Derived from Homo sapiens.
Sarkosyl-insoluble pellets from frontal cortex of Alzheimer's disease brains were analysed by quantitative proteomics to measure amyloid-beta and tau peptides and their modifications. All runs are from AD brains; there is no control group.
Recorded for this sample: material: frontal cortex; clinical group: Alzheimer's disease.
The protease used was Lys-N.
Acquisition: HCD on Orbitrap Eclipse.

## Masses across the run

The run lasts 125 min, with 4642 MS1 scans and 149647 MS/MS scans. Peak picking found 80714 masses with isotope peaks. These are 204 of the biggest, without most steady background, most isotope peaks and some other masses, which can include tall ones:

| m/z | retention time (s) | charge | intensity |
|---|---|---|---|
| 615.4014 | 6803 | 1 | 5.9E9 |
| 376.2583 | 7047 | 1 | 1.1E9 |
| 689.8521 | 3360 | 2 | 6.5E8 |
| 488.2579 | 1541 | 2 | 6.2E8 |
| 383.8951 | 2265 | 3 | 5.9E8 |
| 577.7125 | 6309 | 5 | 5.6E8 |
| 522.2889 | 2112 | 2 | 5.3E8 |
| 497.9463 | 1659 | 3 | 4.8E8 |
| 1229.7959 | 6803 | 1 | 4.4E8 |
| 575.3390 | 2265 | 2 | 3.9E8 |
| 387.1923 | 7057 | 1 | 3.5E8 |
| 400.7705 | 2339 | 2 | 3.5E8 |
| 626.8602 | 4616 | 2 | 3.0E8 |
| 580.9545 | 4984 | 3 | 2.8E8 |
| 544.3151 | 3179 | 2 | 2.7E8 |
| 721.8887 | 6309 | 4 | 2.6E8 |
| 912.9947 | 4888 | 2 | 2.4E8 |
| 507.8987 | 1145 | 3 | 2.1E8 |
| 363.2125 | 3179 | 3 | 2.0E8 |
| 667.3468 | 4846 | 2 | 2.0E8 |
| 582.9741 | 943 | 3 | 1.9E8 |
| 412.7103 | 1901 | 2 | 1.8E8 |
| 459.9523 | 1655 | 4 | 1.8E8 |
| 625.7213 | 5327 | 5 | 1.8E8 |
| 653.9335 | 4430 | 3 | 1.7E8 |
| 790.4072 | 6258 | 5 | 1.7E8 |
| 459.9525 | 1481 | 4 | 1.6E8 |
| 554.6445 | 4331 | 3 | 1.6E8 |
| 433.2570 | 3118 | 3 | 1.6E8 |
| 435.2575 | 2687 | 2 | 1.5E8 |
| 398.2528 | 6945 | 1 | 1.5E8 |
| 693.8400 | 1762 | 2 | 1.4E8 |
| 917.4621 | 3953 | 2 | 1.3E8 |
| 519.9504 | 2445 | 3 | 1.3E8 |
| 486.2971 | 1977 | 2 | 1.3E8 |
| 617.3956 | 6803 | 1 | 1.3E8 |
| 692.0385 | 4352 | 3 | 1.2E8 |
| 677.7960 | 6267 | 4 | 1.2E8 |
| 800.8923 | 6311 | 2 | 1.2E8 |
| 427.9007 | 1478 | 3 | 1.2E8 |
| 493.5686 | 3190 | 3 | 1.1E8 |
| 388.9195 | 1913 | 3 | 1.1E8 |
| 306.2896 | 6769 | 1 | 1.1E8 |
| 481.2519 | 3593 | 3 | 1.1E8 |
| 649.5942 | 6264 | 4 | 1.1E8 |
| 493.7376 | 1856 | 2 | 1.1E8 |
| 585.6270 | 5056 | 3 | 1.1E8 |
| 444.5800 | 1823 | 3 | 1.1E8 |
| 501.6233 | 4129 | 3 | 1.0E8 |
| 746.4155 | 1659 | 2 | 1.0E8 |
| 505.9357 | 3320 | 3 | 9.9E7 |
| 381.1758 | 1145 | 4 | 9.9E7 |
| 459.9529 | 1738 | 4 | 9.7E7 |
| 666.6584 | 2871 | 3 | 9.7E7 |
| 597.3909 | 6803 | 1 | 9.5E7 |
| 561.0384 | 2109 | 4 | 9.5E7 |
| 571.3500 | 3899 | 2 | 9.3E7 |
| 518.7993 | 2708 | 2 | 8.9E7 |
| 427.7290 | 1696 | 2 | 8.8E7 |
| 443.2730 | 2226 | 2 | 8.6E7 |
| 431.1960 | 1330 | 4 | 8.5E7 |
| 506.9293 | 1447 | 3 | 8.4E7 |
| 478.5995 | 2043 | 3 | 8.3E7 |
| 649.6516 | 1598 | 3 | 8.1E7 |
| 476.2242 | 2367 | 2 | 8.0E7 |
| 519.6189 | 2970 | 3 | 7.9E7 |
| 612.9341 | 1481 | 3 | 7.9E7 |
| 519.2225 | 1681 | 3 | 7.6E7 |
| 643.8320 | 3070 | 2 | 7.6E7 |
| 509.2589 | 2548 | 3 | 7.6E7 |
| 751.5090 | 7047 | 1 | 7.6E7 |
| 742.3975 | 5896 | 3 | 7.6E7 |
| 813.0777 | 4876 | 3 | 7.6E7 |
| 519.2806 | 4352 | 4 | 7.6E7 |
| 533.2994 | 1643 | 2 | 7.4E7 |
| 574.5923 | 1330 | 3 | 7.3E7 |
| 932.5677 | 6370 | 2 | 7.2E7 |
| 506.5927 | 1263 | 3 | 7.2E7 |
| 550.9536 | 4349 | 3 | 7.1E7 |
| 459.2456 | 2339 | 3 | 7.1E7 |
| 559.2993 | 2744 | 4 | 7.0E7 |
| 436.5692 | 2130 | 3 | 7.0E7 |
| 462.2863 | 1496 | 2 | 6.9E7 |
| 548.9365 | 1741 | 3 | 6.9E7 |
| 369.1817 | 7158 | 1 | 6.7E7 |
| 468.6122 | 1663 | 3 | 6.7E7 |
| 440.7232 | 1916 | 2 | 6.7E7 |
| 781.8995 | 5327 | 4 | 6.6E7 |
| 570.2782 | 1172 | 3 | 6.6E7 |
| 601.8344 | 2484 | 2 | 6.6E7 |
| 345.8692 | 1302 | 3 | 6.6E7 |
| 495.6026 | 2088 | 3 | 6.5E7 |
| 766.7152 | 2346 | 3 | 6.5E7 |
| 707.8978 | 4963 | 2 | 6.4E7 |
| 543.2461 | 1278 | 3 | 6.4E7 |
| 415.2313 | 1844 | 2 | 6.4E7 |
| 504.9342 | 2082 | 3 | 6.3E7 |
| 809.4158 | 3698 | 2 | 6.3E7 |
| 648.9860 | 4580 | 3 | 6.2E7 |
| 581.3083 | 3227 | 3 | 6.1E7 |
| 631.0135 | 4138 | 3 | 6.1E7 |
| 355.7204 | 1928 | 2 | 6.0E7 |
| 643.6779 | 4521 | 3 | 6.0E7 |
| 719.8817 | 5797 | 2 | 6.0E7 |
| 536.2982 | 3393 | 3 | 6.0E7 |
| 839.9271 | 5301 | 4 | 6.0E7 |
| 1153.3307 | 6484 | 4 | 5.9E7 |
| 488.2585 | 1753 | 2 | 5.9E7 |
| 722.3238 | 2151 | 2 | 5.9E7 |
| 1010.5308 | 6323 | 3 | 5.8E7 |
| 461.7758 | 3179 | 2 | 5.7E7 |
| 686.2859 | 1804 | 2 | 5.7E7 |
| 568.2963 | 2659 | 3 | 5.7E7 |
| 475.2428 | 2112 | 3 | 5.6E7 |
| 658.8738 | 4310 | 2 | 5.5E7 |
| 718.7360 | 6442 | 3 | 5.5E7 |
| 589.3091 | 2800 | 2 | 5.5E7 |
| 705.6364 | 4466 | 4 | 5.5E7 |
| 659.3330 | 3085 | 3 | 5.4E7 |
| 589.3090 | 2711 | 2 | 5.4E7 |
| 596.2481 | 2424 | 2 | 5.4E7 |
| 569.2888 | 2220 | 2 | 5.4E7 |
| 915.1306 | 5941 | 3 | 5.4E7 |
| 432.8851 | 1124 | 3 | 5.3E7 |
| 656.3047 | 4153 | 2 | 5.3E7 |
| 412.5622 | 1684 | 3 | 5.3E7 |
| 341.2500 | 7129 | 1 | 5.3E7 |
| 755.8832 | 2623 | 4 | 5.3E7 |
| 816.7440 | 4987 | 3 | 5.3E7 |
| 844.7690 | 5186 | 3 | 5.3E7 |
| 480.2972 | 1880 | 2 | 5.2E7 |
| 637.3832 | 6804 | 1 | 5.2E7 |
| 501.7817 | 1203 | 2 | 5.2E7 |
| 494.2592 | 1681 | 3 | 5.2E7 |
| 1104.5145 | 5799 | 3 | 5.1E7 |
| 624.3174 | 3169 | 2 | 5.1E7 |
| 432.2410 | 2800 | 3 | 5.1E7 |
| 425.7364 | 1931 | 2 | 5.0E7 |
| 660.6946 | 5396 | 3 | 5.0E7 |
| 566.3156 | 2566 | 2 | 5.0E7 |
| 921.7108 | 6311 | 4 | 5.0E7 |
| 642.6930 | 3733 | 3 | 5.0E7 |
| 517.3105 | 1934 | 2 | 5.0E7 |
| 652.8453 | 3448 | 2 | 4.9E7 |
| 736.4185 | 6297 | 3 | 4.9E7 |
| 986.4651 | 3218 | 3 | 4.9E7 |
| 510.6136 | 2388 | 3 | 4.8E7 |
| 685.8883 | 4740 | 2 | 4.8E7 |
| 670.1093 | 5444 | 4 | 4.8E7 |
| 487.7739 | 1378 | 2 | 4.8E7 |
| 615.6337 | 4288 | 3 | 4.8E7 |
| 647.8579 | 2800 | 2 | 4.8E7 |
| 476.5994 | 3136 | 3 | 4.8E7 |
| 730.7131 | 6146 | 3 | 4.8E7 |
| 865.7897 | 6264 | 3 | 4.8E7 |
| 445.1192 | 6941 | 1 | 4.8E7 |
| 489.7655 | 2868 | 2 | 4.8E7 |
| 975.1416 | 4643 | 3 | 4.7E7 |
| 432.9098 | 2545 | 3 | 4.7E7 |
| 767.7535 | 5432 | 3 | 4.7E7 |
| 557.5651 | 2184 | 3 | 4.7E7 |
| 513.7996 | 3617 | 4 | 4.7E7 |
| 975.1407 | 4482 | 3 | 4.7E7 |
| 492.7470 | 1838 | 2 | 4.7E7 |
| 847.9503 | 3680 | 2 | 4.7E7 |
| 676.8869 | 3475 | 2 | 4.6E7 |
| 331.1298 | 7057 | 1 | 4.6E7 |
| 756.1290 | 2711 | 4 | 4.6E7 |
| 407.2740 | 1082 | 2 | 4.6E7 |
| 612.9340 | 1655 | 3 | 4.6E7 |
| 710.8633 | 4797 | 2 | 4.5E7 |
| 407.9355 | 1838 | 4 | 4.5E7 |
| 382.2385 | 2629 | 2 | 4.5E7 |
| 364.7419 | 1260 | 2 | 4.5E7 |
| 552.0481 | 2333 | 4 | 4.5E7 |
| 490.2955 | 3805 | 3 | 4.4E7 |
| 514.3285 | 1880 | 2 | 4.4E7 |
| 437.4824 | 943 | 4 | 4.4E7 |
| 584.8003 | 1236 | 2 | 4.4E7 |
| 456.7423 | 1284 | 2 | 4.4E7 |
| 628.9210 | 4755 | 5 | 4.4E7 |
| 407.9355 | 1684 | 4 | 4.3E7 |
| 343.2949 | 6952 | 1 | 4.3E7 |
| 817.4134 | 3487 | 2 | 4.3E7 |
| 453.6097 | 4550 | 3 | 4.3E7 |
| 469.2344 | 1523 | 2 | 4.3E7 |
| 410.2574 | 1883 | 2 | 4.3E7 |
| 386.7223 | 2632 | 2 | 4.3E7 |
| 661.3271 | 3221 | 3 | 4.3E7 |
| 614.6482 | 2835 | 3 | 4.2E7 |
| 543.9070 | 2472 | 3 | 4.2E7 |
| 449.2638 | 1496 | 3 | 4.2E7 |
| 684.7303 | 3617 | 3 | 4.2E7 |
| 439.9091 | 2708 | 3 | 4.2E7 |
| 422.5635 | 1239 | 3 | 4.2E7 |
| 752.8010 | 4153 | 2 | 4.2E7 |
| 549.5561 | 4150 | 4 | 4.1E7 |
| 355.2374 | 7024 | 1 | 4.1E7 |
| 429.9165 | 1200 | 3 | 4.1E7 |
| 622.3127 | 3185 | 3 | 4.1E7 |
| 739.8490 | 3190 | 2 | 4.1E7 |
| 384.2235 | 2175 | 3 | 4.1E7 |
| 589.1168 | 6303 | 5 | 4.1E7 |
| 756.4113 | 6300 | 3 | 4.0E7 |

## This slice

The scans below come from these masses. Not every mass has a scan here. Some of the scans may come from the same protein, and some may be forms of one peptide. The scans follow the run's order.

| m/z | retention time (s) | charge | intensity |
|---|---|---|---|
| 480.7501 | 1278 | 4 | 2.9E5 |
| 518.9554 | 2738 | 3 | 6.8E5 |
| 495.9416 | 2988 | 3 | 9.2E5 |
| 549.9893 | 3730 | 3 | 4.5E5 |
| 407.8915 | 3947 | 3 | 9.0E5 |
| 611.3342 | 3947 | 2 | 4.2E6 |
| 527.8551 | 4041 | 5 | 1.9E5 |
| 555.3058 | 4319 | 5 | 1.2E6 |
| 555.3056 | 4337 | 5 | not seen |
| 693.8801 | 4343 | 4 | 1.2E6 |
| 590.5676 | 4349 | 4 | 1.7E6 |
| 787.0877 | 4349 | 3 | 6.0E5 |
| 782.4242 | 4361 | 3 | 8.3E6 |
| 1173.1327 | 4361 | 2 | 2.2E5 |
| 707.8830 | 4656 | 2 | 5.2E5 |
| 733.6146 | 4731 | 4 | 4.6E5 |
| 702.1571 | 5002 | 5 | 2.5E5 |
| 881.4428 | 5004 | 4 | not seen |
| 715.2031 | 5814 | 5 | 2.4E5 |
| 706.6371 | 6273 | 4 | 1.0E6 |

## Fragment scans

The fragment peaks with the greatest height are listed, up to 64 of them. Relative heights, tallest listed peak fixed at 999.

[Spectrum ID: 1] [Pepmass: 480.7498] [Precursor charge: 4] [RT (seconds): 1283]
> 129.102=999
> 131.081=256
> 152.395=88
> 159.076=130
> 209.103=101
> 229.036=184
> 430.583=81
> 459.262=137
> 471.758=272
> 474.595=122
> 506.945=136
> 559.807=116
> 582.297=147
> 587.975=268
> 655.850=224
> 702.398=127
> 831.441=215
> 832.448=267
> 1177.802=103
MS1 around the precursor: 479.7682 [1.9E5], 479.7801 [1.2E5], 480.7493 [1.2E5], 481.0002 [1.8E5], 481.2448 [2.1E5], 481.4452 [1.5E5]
Ranking:
  KKHQDPPNSGENRKER 0.60
Source protein: Protein hinderin (KIAA1328, Q86T90), if the peptide is right
Assignments:
* 702.398 = y5
* 129.102 = b2^2
* 831.441 = b7

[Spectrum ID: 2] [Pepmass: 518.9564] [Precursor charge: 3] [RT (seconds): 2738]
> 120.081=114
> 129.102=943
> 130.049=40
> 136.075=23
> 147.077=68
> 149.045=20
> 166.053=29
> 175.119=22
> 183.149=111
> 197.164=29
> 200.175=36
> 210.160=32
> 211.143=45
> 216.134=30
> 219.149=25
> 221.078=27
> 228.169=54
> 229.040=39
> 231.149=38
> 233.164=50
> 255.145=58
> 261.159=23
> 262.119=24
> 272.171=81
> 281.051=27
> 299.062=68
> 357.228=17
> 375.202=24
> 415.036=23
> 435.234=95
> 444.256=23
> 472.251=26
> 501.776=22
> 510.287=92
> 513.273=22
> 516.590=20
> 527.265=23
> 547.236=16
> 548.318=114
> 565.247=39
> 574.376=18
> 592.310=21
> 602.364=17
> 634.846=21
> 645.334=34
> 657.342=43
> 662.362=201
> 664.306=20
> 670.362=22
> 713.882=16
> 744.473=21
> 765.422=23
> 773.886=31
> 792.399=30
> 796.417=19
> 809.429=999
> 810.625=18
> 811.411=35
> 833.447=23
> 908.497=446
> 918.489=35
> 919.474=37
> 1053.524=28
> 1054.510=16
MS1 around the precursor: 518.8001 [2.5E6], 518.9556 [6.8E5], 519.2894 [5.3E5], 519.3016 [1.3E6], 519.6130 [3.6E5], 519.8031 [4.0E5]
Ranking:
  KLFIGGKFVESKSD 0.90
Source protein: Methylmalonate-semialdehyde/malonate-semialdehyde dehydrogenase [acylating], mitochondrial (ALDH6A1, Q02252)
Assignments:
* 221.078 = y2
* 565.247 = y5
* 1053.524 = y10
* 527.265 = y10^2
* 657.342 = y12^2
* 713.882 = y13^2
* 744.473 = b7
* 547.236 = y5-H2O
* 120.081 = immonium F
Looks chimeric with: KVFNLYPR, 2+, precursor 518.80. Ions: y1 175.119, b2 228.169, y2 272.171, y3 435.234, y4 548.318, b5 602.364, y5 662.362, y6 809.429, y7 908.497

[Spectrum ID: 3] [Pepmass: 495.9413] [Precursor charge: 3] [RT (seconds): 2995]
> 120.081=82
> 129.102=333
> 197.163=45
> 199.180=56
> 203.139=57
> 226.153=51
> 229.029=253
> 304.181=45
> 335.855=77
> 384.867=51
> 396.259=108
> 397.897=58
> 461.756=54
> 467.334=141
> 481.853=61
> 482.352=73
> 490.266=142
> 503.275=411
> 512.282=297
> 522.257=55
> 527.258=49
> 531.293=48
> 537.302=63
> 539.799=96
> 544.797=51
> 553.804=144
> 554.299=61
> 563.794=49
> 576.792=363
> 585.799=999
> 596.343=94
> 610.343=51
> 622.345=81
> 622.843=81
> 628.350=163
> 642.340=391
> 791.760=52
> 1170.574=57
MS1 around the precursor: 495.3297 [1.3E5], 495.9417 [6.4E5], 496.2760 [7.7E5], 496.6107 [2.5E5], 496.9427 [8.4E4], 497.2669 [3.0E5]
Ranking:
  KPSERVPGATM[Oxidation]LLA 0.90
Source protein: Methylmalonate-semialdehyde/malonate-semialdehyde dehydrogenase [acylating], mitochondrial (ALDH6A1, Q02252)
Assignments:
* 203.139 = y2
* 226.153 = b2
* 461.756 = b9^2
* 512.282 = b10^2
* 1170.574 = b11
* 585.799 = b11^2
* 642.340 = b12^2
* 503.275 = b10-H2O^2
* 576.792 = b11-H2O^2
* 490.266 = p-NH3^3

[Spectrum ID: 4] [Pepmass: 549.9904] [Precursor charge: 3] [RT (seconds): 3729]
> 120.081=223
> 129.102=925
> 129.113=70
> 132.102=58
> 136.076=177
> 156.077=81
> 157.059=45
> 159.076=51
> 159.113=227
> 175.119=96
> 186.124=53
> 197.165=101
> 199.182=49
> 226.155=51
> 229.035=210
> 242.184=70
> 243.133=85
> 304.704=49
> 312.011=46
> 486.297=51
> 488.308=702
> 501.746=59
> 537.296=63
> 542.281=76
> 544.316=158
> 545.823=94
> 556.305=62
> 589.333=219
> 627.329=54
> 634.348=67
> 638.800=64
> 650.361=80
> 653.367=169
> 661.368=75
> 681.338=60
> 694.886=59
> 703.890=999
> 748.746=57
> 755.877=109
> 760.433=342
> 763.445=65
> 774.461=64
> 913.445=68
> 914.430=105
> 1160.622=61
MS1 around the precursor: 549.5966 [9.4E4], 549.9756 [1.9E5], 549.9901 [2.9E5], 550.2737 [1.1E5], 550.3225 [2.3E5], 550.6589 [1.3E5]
Ranking:
  KITQSN[Deamidated]AILRYIAR 0.99
Source protein: Glutathione S-transferase Mu 3 (GSTM3, P21266) (or a close relative)
Assignments:
* 175.119 = y1
* 488.308 = y8^2
* 545.823 = y9^2
* 589.333 = y10^2
* 653.367 = y11^2
* 703.890 = y12^2
* 760.433 = y13^2
* 242.184 = b2
* 774.461 = y6-NH3
* 694.886 = y12-H2O^2
* 544.316 = p-NH3^3
* 129.113 = immonium R
* 136.076 = immonium Y

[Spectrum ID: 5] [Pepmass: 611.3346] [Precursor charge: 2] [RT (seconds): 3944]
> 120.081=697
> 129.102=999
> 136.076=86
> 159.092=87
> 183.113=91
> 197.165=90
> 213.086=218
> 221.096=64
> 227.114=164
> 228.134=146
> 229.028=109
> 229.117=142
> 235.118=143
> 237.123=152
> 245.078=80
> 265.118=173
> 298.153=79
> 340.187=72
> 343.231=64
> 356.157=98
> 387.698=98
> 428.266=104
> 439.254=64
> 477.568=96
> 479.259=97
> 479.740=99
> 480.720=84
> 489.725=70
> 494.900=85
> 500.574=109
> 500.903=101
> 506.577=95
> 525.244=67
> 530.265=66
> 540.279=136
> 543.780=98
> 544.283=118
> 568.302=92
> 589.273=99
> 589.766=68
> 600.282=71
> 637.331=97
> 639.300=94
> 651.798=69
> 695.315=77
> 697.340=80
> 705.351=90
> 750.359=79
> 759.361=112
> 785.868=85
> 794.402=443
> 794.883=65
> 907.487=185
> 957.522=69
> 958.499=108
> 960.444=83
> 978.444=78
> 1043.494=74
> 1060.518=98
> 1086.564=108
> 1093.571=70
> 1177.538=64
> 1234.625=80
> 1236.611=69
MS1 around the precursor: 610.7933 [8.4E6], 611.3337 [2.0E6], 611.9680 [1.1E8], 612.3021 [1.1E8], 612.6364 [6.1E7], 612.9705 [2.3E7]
Ranking:
  KWLPELVEHA 0.99
Source protein: Methylmalonate-semialdehyde/malonate-semialdehyde dehydrogenase [acylating], mitochondrial (ALDH6A1, Q02252)
Assignments:
* 227.114 = y2
* 356.157 = y3
* 568.302 = y5
* 697.340 = y6
* 794.402 = y7
* 907.487 = y8
* 1093.571 = y9
* 428.266 = b3
* 298.153 = b2-NH3
* 637.331 = b5-NH3
* 159.092 = immonium W

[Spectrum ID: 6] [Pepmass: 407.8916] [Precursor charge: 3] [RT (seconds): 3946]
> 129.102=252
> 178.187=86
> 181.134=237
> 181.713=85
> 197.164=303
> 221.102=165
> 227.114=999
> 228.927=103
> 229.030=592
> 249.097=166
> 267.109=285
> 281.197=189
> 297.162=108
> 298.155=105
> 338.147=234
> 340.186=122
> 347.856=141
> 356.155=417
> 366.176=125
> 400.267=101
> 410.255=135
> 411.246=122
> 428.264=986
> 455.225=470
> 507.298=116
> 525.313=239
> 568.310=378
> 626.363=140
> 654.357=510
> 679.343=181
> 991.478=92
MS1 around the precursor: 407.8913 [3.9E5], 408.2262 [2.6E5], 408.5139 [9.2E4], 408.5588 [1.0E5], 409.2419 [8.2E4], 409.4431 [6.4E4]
Same neutral mass as scan 5, at another charge and at about the same time. The peaks in common include that scan's b3, y2, y3 and y5.
Ranking:
  KWLPELVEHA 0.99
Source protein: Methylmalonate-semialdehyde/malonate-semialdehyde dehydrogenase [acylating], mitochondrial (ALDH6A1, Q02252)
Assignments:
* 227.114 = y2
* 356.155 = y3
* 455.225 = y4
* 568.310 = y5
* 428.264 = b3
* 525.313 = b4
* 654.357 = b5
* 338.147 = y3-H2O
* 679.343 = y6-H2O
* 298.155 = b2-NH3
* 410.255 = b3-H2O
* 411.246 = b3-NH3
* 400.267 = a3
* 626.363 = a5
* 249.097 = int. EH-H2O
* 267.109 = int. EH
* 340.186 = int. LPE
* 366.176 = int. VEH

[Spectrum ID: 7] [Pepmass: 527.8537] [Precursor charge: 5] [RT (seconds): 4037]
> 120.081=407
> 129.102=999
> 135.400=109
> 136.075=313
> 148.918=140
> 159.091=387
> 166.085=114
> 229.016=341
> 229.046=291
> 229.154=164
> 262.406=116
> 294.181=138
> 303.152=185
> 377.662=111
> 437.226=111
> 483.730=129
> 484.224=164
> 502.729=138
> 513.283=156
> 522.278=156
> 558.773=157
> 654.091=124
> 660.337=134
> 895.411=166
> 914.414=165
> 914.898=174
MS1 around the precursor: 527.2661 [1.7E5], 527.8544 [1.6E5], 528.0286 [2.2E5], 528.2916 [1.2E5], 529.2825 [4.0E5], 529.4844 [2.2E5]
Ranking:
  KRYTC[Carbamidomethyl]GEAPDYDRSQWLDVKF via the M+1 peak 0.90
Source protein: Glutathione S-transferase Mu 3 (GSTM3, P21266)
Assignments:
* 166.085 = y1
* 294.181 = y2
* 895.411 = b7
* 483.730 = b8^2
* 914.414 = b15^2
* 120.081 = immonium F
* 136.075 = immonium Y
* 159.091 = immonium W

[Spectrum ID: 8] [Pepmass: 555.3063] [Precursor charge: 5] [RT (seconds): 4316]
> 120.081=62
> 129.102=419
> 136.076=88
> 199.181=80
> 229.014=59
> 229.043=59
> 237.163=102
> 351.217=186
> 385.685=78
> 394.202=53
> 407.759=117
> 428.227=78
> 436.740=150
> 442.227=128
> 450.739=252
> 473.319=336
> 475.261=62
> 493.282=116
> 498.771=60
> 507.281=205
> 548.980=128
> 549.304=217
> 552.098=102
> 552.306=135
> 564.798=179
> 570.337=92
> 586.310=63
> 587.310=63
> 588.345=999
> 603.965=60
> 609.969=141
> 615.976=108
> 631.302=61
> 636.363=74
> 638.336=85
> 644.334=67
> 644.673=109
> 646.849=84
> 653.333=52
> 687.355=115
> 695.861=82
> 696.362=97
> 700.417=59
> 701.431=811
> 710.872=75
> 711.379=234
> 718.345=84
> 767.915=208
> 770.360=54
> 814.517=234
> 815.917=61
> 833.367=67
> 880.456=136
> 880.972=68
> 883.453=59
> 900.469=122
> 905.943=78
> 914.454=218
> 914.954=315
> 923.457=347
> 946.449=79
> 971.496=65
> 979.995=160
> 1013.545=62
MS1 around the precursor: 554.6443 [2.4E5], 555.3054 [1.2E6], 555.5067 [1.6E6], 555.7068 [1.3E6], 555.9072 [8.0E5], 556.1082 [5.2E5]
Ranking:
  KERVC[Carbamidomethyl]NLIDSGTKEGASILLDGRKI 0.99
Source protein: Methylmalonate-semialdehyde/malonate-semialdehyde dehydrogenase [acylating], mitochondrial (ALDH6A1, Q02252)
Assignments:
* 473.319 = y4
* 237.163 = y4^2
* 588.345 = y5
* 701.431 = y6
* 351.217 = y6^2
* 814.517 = y7
* 407.759 = y7^2
* 636.363 = y12^2
* 700.417 = y13^2
* 548.980 = y16^3
* 394.202 = b6^2
* 900.469 = b7
* 450.739 = b7^2
* 1013.545 = b8
* 507.281 = b8^2
* 564.798 = b9^2
* 687.355 = b12^2
* 815.917 = b14^2
* 923.457 = b17^2
* 615.976 = b17^3
* 979.995 = b18^2
* 570.337 = y5-H2O
* 770.360 = b6-NH3
* 385.685 = b6-NH3^2
* 883.453 = b7-NH3
* 442.227 = b7-NH3^2
* 498.771 = b8-NH3^2
* 914.454 = b17-H2O^2
* 914.954 = b17-NH3^2
* 971.496 = b18-NH3^2

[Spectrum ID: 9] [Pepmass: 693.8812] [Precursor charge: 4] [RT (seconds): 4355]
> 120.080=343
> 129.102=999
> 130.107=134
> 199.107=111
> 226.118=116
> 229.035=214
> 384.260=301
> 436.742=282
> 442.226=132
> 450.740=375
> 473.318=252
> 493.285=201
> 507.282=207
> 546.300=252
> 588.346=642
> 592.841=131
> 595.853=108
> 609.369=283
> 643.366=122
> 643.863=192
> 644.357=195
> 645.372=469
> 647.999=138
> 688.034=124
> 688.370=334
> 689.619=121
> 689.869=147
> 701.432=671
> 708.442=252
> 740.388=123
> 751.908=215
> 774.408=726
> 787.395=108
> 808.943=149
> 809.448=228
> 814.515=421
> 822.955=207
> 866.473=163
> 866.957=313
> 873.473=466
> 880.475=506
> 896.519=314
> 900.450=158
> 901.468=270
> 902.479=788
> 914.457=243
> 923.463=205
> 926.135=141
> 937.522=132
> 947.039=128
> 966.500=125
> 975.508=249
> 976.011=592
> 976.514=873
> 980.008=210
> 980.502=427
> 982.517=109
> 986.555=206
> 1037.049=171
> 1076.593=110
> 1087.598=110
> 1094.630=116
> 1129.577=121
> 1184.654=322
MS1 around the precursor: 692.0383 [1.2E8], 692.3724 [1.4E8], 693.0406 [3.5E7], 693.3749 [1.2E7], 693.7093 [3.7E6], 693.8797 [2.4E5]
Same neutral mass as scan 8, at another charge. Shared peaks include that scan's b7^2, b8^2, b17^2, b18^2, y4, y5, y6 and y7.
Ranking:
  KERVC[Carbamidomethyl]NLIDSGTKEGASILLDGRKI 0.90
Source protein: Methylmalonate-semialdehyde/malonate-semialdehyde dehydrogenase [acylating], mitochondrial (ALDH6A1, Q02252)
Assignments:
* 473.318 = y4
* 588.346 = y5
* 701.432 = y6
* 814.515 = y7
* 822.955 = y16^2
* 880.475 = y17^2
* 787.395 = b6
* 450.740 = b7^2
* 507.282 = b8^2
* 923.463 = b17^2
* 980.008 = b18^2
* 442.226 = b7-NH3^2
* 914.457 = b17-H2O^2
* 689.619 = p-NH3^4
* 689.869 = p-NH3^4 iso1
* 980.502 = b18^2 iso1

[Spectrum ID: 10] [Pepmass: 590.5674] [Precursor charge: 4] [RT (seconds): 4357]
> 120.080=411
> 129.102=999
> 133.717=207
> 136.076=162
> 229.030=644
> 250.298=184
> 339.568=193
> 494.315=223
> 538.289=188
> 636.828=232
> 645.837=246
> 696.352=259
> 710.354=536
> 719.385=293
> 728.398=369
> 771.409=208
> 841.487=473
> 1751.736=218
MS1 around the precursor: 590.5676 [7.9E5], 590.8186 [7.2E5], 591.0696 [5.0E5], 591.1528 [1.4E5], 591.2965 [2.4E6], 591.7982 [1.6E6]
Ranking:
  KWIDIHNPATNEVIGRVPQAT 0.90
Source protein: Methylmalonate-semialdehyde/malonate-semialdehyde dehydrogenase [acylating], mitochondrial (ALDH6A1, Q02252)
Assignments:
* 728.398 = y7
* 841.487 = y8
* 538.289 = b9^2
* 645.837 = b11^2
* 710.354 = b12^2
* 636.828 = b11-H2O^2

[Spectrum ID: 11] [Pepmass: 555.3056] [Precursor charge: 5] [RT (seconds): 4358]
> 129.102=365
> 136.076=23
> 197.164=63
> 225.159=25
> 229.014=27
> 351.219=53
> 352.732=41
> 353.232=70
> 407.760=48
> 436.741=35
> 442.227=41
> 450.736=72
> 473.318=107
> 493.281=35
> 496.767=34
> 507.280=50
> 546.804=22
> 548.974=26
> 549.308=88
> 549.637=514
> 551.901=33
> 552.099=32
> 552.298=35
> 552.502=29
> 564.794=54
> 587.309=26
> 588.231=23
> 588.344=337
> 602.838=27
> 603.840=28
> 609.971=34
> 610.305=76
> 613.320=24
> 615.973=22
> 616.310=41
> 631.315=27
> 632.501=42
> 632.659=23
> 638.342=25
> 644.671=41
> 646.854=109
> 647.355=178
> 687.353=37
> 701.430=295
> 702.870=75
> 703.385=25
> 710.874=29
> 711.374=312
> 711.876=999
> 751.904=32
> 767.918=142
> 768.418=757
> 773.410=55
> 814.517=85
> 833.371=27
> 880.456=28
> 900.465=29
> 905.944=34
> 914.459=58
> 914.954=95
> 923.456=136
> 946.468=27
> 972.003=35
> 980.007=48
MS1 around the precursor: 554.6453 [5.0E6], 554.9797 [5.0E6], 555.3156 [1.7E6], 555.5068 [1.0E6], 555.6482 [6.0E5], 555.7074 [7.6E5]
The same precursor as scan 8. Recurring here: that scan's b18^2, y4, y5, y6, y6^2, y7, y7^2 and y16^3.
Ranking:
  KERVC[Carbamidomethyl]NLIDSGTKEGASILLDGRKI 0.90
Source protein: Methylmalonate-semialdehyde/malonate-semialdehyde dehydrogenase [acylating], mitochondrial (ALDH6A1, Q02252)
Assignments:
* 473.318 = y4
* 588.344 = y5
* 701.430 = y6
* 351.219 = y6^2
* 814.517 = y7
* 407.760 = y7^2
* 548.974 = y16^3
* 900.465 = b7
* 450.736 = b7^2
* 507.280 = b8^2
* 564.794 = b9^2
* 687.353 = b12^2
* 923.456 = b17^2
* 615.973 = b17^3
* 980.007 = b18^2
* 442.227 = b7-NH3^2
* 914.459 = b17-H2O^2
* 914.954 = b17-NH3^2
* 551.901 = p-NH3^5
* 552.099 = p-NH3^5 iso1
* 552.298 = p-NH3^5 iso2
* 552.502 = p-NH3^5 iso3
* 616.310 = b17^3 iso1

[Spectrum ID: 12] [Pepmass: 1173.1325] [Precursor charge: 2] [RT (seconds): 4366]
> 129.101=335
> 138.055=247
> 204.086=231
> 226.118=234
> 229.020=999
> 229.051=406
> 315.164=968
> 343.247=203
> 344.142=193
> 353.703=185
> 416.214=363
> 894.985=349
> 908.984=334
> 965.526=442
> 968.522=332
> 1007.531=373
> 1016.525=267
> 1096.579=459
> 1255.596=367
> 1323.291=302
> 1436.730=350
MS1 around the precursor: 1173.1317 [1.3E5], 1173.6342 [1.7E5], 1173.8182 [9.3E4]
Ranking:
  KNLRVNAGDQPGADLGPLITPQA 0.90
Source protein: Methylmalonate-semialdehyde/malonate-semialdehyde dehydrogenase [acylating], mitochondrial (ALDH6A1, Q02252)
Assignments:
* 315.164 = y3
* 416.214 = y4
* 968.522 = b9
* 1096.579 = b10
* 1436.730 = b14
* 908.984 = b18^2
* 965.526 = b19^2
* 1007.531 = y10-NH3
* 226.118 = b2-NH3

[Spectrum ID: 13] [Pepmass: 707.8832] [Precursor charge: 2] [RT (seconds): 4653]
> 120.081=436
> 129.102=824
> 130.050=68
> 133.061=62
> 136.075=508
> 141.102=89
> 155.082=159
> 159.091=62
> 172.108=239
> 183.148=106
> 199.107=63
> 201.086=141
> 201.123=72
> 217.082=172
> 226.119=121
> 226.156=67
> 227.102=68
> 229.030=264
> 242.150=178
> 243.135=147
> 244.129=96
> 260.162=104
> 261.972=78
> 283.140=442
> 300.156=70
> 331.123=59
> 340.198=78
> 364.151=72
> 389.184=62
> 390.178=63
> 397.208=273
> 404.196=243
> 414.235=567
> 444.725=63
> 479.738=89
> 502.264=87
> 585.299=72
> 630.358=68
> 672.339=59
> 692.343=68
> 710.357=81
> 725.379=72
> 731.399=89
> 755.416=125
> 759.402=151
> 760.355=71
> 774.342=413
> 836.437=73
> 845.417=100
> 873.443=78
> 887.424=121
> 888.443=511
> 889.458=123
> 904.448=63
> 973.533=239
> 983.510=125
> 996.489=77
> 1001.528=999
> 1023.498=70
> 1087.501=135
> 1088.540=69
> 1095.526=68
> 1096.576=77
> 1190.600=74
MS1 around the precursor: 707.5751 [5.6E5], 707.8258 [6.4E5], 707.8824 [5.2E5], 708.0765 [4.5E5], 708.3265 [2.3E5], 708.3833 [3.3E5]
Ranking:
  KPQYLEELPGQL 0.99
Source protein: Glutathione S-transferase Mu 3 (GSTM3, P21266)
Assignments:
* 260.162 = y2
* 414.235 = y4
* 226.156 = b2
* 630.358 = b5
* 759.402 = b6
* 888.443 = b7
* 444.725 = b7^2
* 1001.528 = b8
* 242.150 = y2-H2O
* 243.135 = y2-NH3
* 300.156 = y3-NH3
* 397.208 = y4-NH3
* 983.510 = b8-H2O
* 973.533 = a8
* 283.140 = int. PGQ
* 389.184 = int. PQY
* 502.264 = int. PQYL
* 760.355 = int. PQYLEE
* 136.075 = immonium Y
Looks chimeric with: KM[Oxidation]GAPESGLAEYLFDKHTLGDSDNES, 4+, precursor 707.57. Ions: b4 404.196, b8 774.342, b9 887.424, b11 1087.501

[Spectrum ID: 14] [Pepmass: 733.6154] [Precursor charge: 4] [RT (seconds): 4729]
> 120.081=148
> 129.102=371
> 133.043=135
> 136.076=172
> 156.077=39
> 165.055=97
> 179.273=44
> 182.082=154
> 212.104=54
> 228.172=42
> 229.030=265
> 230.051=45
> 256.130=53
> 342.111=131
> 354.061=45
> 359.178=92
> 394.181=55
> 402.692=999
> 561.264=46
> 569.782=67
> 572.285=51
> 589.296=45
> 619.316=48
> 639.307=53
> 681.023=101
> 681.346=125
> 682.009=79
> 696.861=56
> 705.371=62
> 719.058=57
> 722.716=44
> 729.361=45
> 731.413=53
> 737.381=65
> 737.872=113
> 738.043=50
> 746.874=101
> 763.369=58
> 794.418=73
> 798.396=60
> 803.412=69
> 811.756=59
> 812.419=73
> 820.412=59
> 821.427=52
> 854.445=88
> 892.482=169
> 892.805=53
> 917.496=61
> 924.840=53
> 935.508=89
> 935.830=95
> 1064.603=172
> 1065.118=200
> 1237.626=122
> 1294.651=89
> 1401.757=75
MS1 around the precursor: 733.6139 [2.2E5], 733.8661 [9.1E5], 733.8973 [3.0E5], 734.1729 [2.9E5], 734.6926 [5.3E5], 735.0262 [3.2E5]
Ranking:
  KVKGYEN[Deamidated]GNFVGPTIISNVKPNMTC[Carbamidomethyl]Y 0.80
  KVKGYENGN[Deamidated]FVGPTIISNVKPNMTC[Carbamidomethyl]Y 0.05
Source protein: Methylmalonate-semialdehyde/malonate-semialdehyde dehydrogenase [acylating], mitochondrial (ALDH6A1, Q02252)
Assignments (top candidate):
* 182.082 = y1
* 342.111 = y2
* 228.172 = b2
* 820.412 = b7
* 569.782 = b10^2
* 1237.626 = b11
* 619.316 = b11^2
* 1294.651 = b12
* 746.874 = b14^2
* 803.412 = b15^2
* 561.264 = b10-NH3^2
* 639.307 = b12-NH3^2
* 737.872 = b14-H2O^2
* 794.418 = b15-H2O^2
* 729.361 = p-NH3^4
* 256.130 = int. GPT
* 120.081 = immonium F
* 133.043 = immonium C(cam)
* 136.076 = immonium Y

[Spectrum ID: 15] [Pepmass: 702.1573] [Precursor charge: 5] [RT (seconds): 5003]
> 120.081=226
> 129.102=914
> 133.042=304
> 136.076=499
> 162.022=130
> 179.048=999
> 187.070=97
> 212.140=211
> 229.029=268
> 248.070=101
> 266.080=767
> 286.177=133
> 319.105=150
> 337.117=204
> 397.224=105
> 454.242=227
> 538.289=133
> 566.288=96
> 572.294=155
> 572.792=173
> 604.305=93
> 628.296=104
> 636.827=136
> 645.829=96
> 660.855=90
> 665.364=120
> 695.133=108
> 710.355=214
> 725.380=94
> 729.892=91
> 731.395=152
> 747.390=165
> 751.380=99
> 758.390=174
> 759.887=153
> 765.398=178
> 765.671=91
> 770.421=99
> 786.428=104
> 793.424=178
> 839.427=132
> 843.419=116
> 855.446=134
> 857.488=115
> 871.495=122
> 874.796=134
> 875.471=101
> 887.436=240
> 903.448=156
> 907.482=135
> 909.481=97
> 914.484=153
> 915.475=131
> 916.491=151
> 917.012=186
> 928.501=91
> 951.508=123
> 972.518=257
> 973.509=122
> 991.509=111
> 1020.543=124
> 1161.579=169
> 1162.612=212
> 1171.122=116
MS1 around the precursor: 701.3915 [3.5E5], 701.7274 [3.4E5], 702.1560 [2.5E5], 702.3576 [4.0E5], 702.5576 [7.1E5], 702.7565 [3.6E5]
Compared with scan 10, this peptide measures about 1147.51 Da heavier. The peaks in common include scan 10's b9^2, b11^2 and b12^2.
Ranking:
  KWIDIHNPATNEVIGRVPQATKAEMDAAIASC[Carbamidomethyl] 0.90
Source protein: Methylmalonate-semialdehyde/malonate-semialdehyde dehydrogenase [acylating], mitochondrial (ALDH6A1, Q02252)
Assignments:
* 179.048 = y1
* 266.080 = y2
* 337.117 = y3
* 793.424 = b6
* 397.224 = b6^2
* 907.482 = b7
* 454.242 = b7^2
* 538.289 = b9^2
* 645.829 = b11^2
* 710.355 = b12^2
* 759.887 = b13^2
* 972.518 = b17^2
* 747.390 = b20^3
* 1171.122 = b21^2
* 248.070 = y2-H2O
* 319.105 = y3-H2O
* 636.827 = b11-H2O^2
* 751.380 = b13-NH3^2
* 914.484 = b16-NH3^2
* 1162.612 = b21-NH3^2
* 133.042 = immonium C(cam)

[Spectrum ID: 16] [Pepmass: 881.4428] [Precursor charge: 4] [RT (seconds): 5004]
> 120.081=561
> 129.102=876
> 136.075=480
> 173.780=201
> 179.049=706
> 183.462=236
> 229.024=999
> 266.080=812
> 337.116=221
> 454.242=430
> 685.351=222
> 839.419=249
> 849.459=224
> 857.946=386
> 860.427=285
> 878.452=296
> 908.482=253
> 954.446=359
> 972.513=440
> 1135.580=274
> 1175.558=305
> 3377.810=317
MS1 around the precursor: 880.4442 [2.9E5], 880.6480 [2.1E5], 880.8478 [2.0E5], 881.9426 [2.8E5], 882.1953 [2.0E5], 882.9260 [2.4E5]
Compared with scan 15, the neutral mass is about 15.99 Da heavier. The peaks in common include scan 15's b7^2, b17^2, y1, y2 and y3.
Ranking:
  KWIDIHNPATNEVIGRVPQATKAEM[Oxidation]DAAIASC[Carbamidomethyl] 0.60
Source protein: Methylmalonate-semialdehyde/malonate-semialdehyde dehydrogenase [acylating], mitochondrial (ALDH6A1, Q02252), if the peptide is right
Assignments:
* 179.049 = y1
* 266.080 = y2
* 337.116 = y3
* 454.242 = b7^2
* 972.513 = b17^2

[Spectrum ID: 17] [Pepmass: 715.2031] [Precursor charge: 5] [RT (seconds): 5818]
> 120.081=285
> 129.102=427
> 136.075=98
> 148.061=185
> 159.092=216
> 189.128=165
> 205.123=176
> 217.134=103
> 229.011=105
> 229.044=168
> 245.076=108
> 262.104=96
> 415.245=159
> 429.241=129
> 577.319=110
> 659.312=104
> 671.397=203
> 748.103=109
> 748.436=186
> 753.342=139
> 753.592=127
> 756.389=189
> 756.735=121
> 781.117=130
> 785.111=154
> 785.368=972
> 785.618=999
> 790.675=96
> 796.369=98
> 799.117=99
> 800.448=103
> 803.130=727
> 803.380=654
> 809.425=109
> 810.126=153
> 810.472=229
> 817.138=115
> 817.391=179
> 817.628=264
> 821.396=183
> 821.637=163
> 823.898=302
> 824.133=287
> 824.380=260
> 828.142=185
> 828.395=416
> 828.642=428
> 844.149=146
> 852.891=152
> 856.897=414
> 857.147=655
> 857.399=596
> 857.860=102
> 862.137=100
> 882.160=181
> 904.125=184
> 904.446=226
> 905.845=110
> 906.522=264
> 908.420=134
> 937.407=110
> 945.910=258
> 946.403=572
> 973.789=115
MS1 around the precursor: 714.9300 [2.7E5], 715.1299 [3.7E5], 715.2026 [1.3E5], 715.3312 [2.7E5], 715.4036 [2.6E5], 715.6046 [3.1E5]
Ranking:
  KRAFPAWADTSVLSRQQVLLRYQQLIKENL 0.60
Source protein: Methylmalonate-semialdehyde/malonate-semialdehyde dehydrogenase [acylating], mitochondrial (ALDH6A1, Q02252), if the peptide is right
Assignments:
* 748.103 = y18^3
* 781.117 = y19^3
* 810.126 = y20^3
* 882.160 = y22^3
* 671.397 = b6
* 429.241 = b7^2
* 120.081 = immonium F
* 136.075 = immonium Y
* 159.092 = immonium W
* 748.436 = y18^3 iso1

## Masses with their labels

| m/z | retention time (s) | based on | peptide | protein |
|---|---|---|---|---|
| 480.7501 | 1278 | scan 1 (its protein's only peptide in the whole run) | KKHQDPPNSGENRKER (uncertain) | KIAA1328, if the peptide is right (rests on one peptide) |
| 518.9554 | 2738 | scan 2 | KLFIGGKFVESKSD | ALDH6A1 |
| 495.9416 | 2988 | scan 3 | KPSERVPGATM[Oxidation]LLA | ALDH6A1 |
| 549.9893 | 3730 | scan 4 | KITQSN[Deamidated]AILRYIAR | GSTM3 (or a close relative) |
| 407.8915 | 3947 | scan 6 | KWLPELVEHA | ALDH6A1 |
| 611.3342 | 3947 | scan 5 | KWLPELVEHA | ALDH6A1 |
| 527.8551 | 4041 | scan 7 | KRYTC[Carbamidomethyl]GEAPDYDRSQWLDVKF via the M+1 peak | GSTM3 |
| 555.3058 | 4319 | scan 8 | KERVC[Carbamidomethyl]NLIDSGTKEGASILLDGRKI | ALDH6A1 |
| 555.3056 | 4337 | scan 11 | KERVC[Carbamidomethyl]NLIDSGTKEGASILLDGRKI | ALDH6A1 |
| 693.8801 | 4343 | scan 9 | KERVC[Carbamidomethyl]NLIDSGTKEGASILLDGRKI | ALDH6A1 |
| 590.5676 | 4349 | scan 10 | KWIDIHNPATNEVIGRVPQAT | ALDH6A1 |
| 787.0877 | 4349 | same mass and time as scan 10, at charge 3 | KWIDIHNPATNEVIGRVPQAT | ALDH6A1 |
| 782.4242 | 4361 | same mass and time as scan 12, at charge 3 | KNLRVNAGDQPGADLGPLITPQA | ALDH6A1 |
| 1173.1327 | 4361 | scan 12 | KNLRVNAGDQPGADLGPLITPQA | ALDH6A1 |
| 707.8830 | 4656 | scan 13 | KPQYLEELPGQL | GSTM3 |
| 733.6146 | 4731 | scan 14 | KVKGYEN[Deamidated]GNFVGPTIISNVKPNMTC[Carbamidomethyl]Y (site uncertain) | ALDH6A1 |
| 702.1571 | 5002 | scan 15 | KWIDIHNPATNEVIGRVPQATKAEMDAAIASC[Carbamidomethyl] | ALDH6A1 |
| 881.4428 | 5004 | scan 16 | KWIDIHNPATNEVIGRVPQATKAEM[Oxidation]DAAIASC[Carbamidomethyl] (uncertain) | ALDH6A1, if the peptide is right |
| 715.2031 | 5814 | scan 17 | KRAFPAWADTSVLSRQQVLLRYQQLIKENL (uncertain) | ALDH6A1, if the peptide is right |
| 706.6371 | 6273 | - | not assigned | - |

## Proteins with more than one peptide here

- Scans 2, 3, 5, 6, 8, 9, 10, 11, 12, 14 and 15: 8 peptides of Methylmalonate-semialdehyde/malonate-semialdehyde dehydrogenase [acylating], mitochondrial (ALDH6A1, Q02252). These scans cover residues 41-86, 209-222 and 331-414 of its 535 residues. Scans 16 and 17 may belong here too.
- Scans 4, 7 and 13: 3 peptides of Glutathione S-transferase Mu 3 (GSTM3, P21266). These scans cover residues 35-55, 73-86 and 128-139 of its 225 residues. 1 of the peptides could also come from a close relative.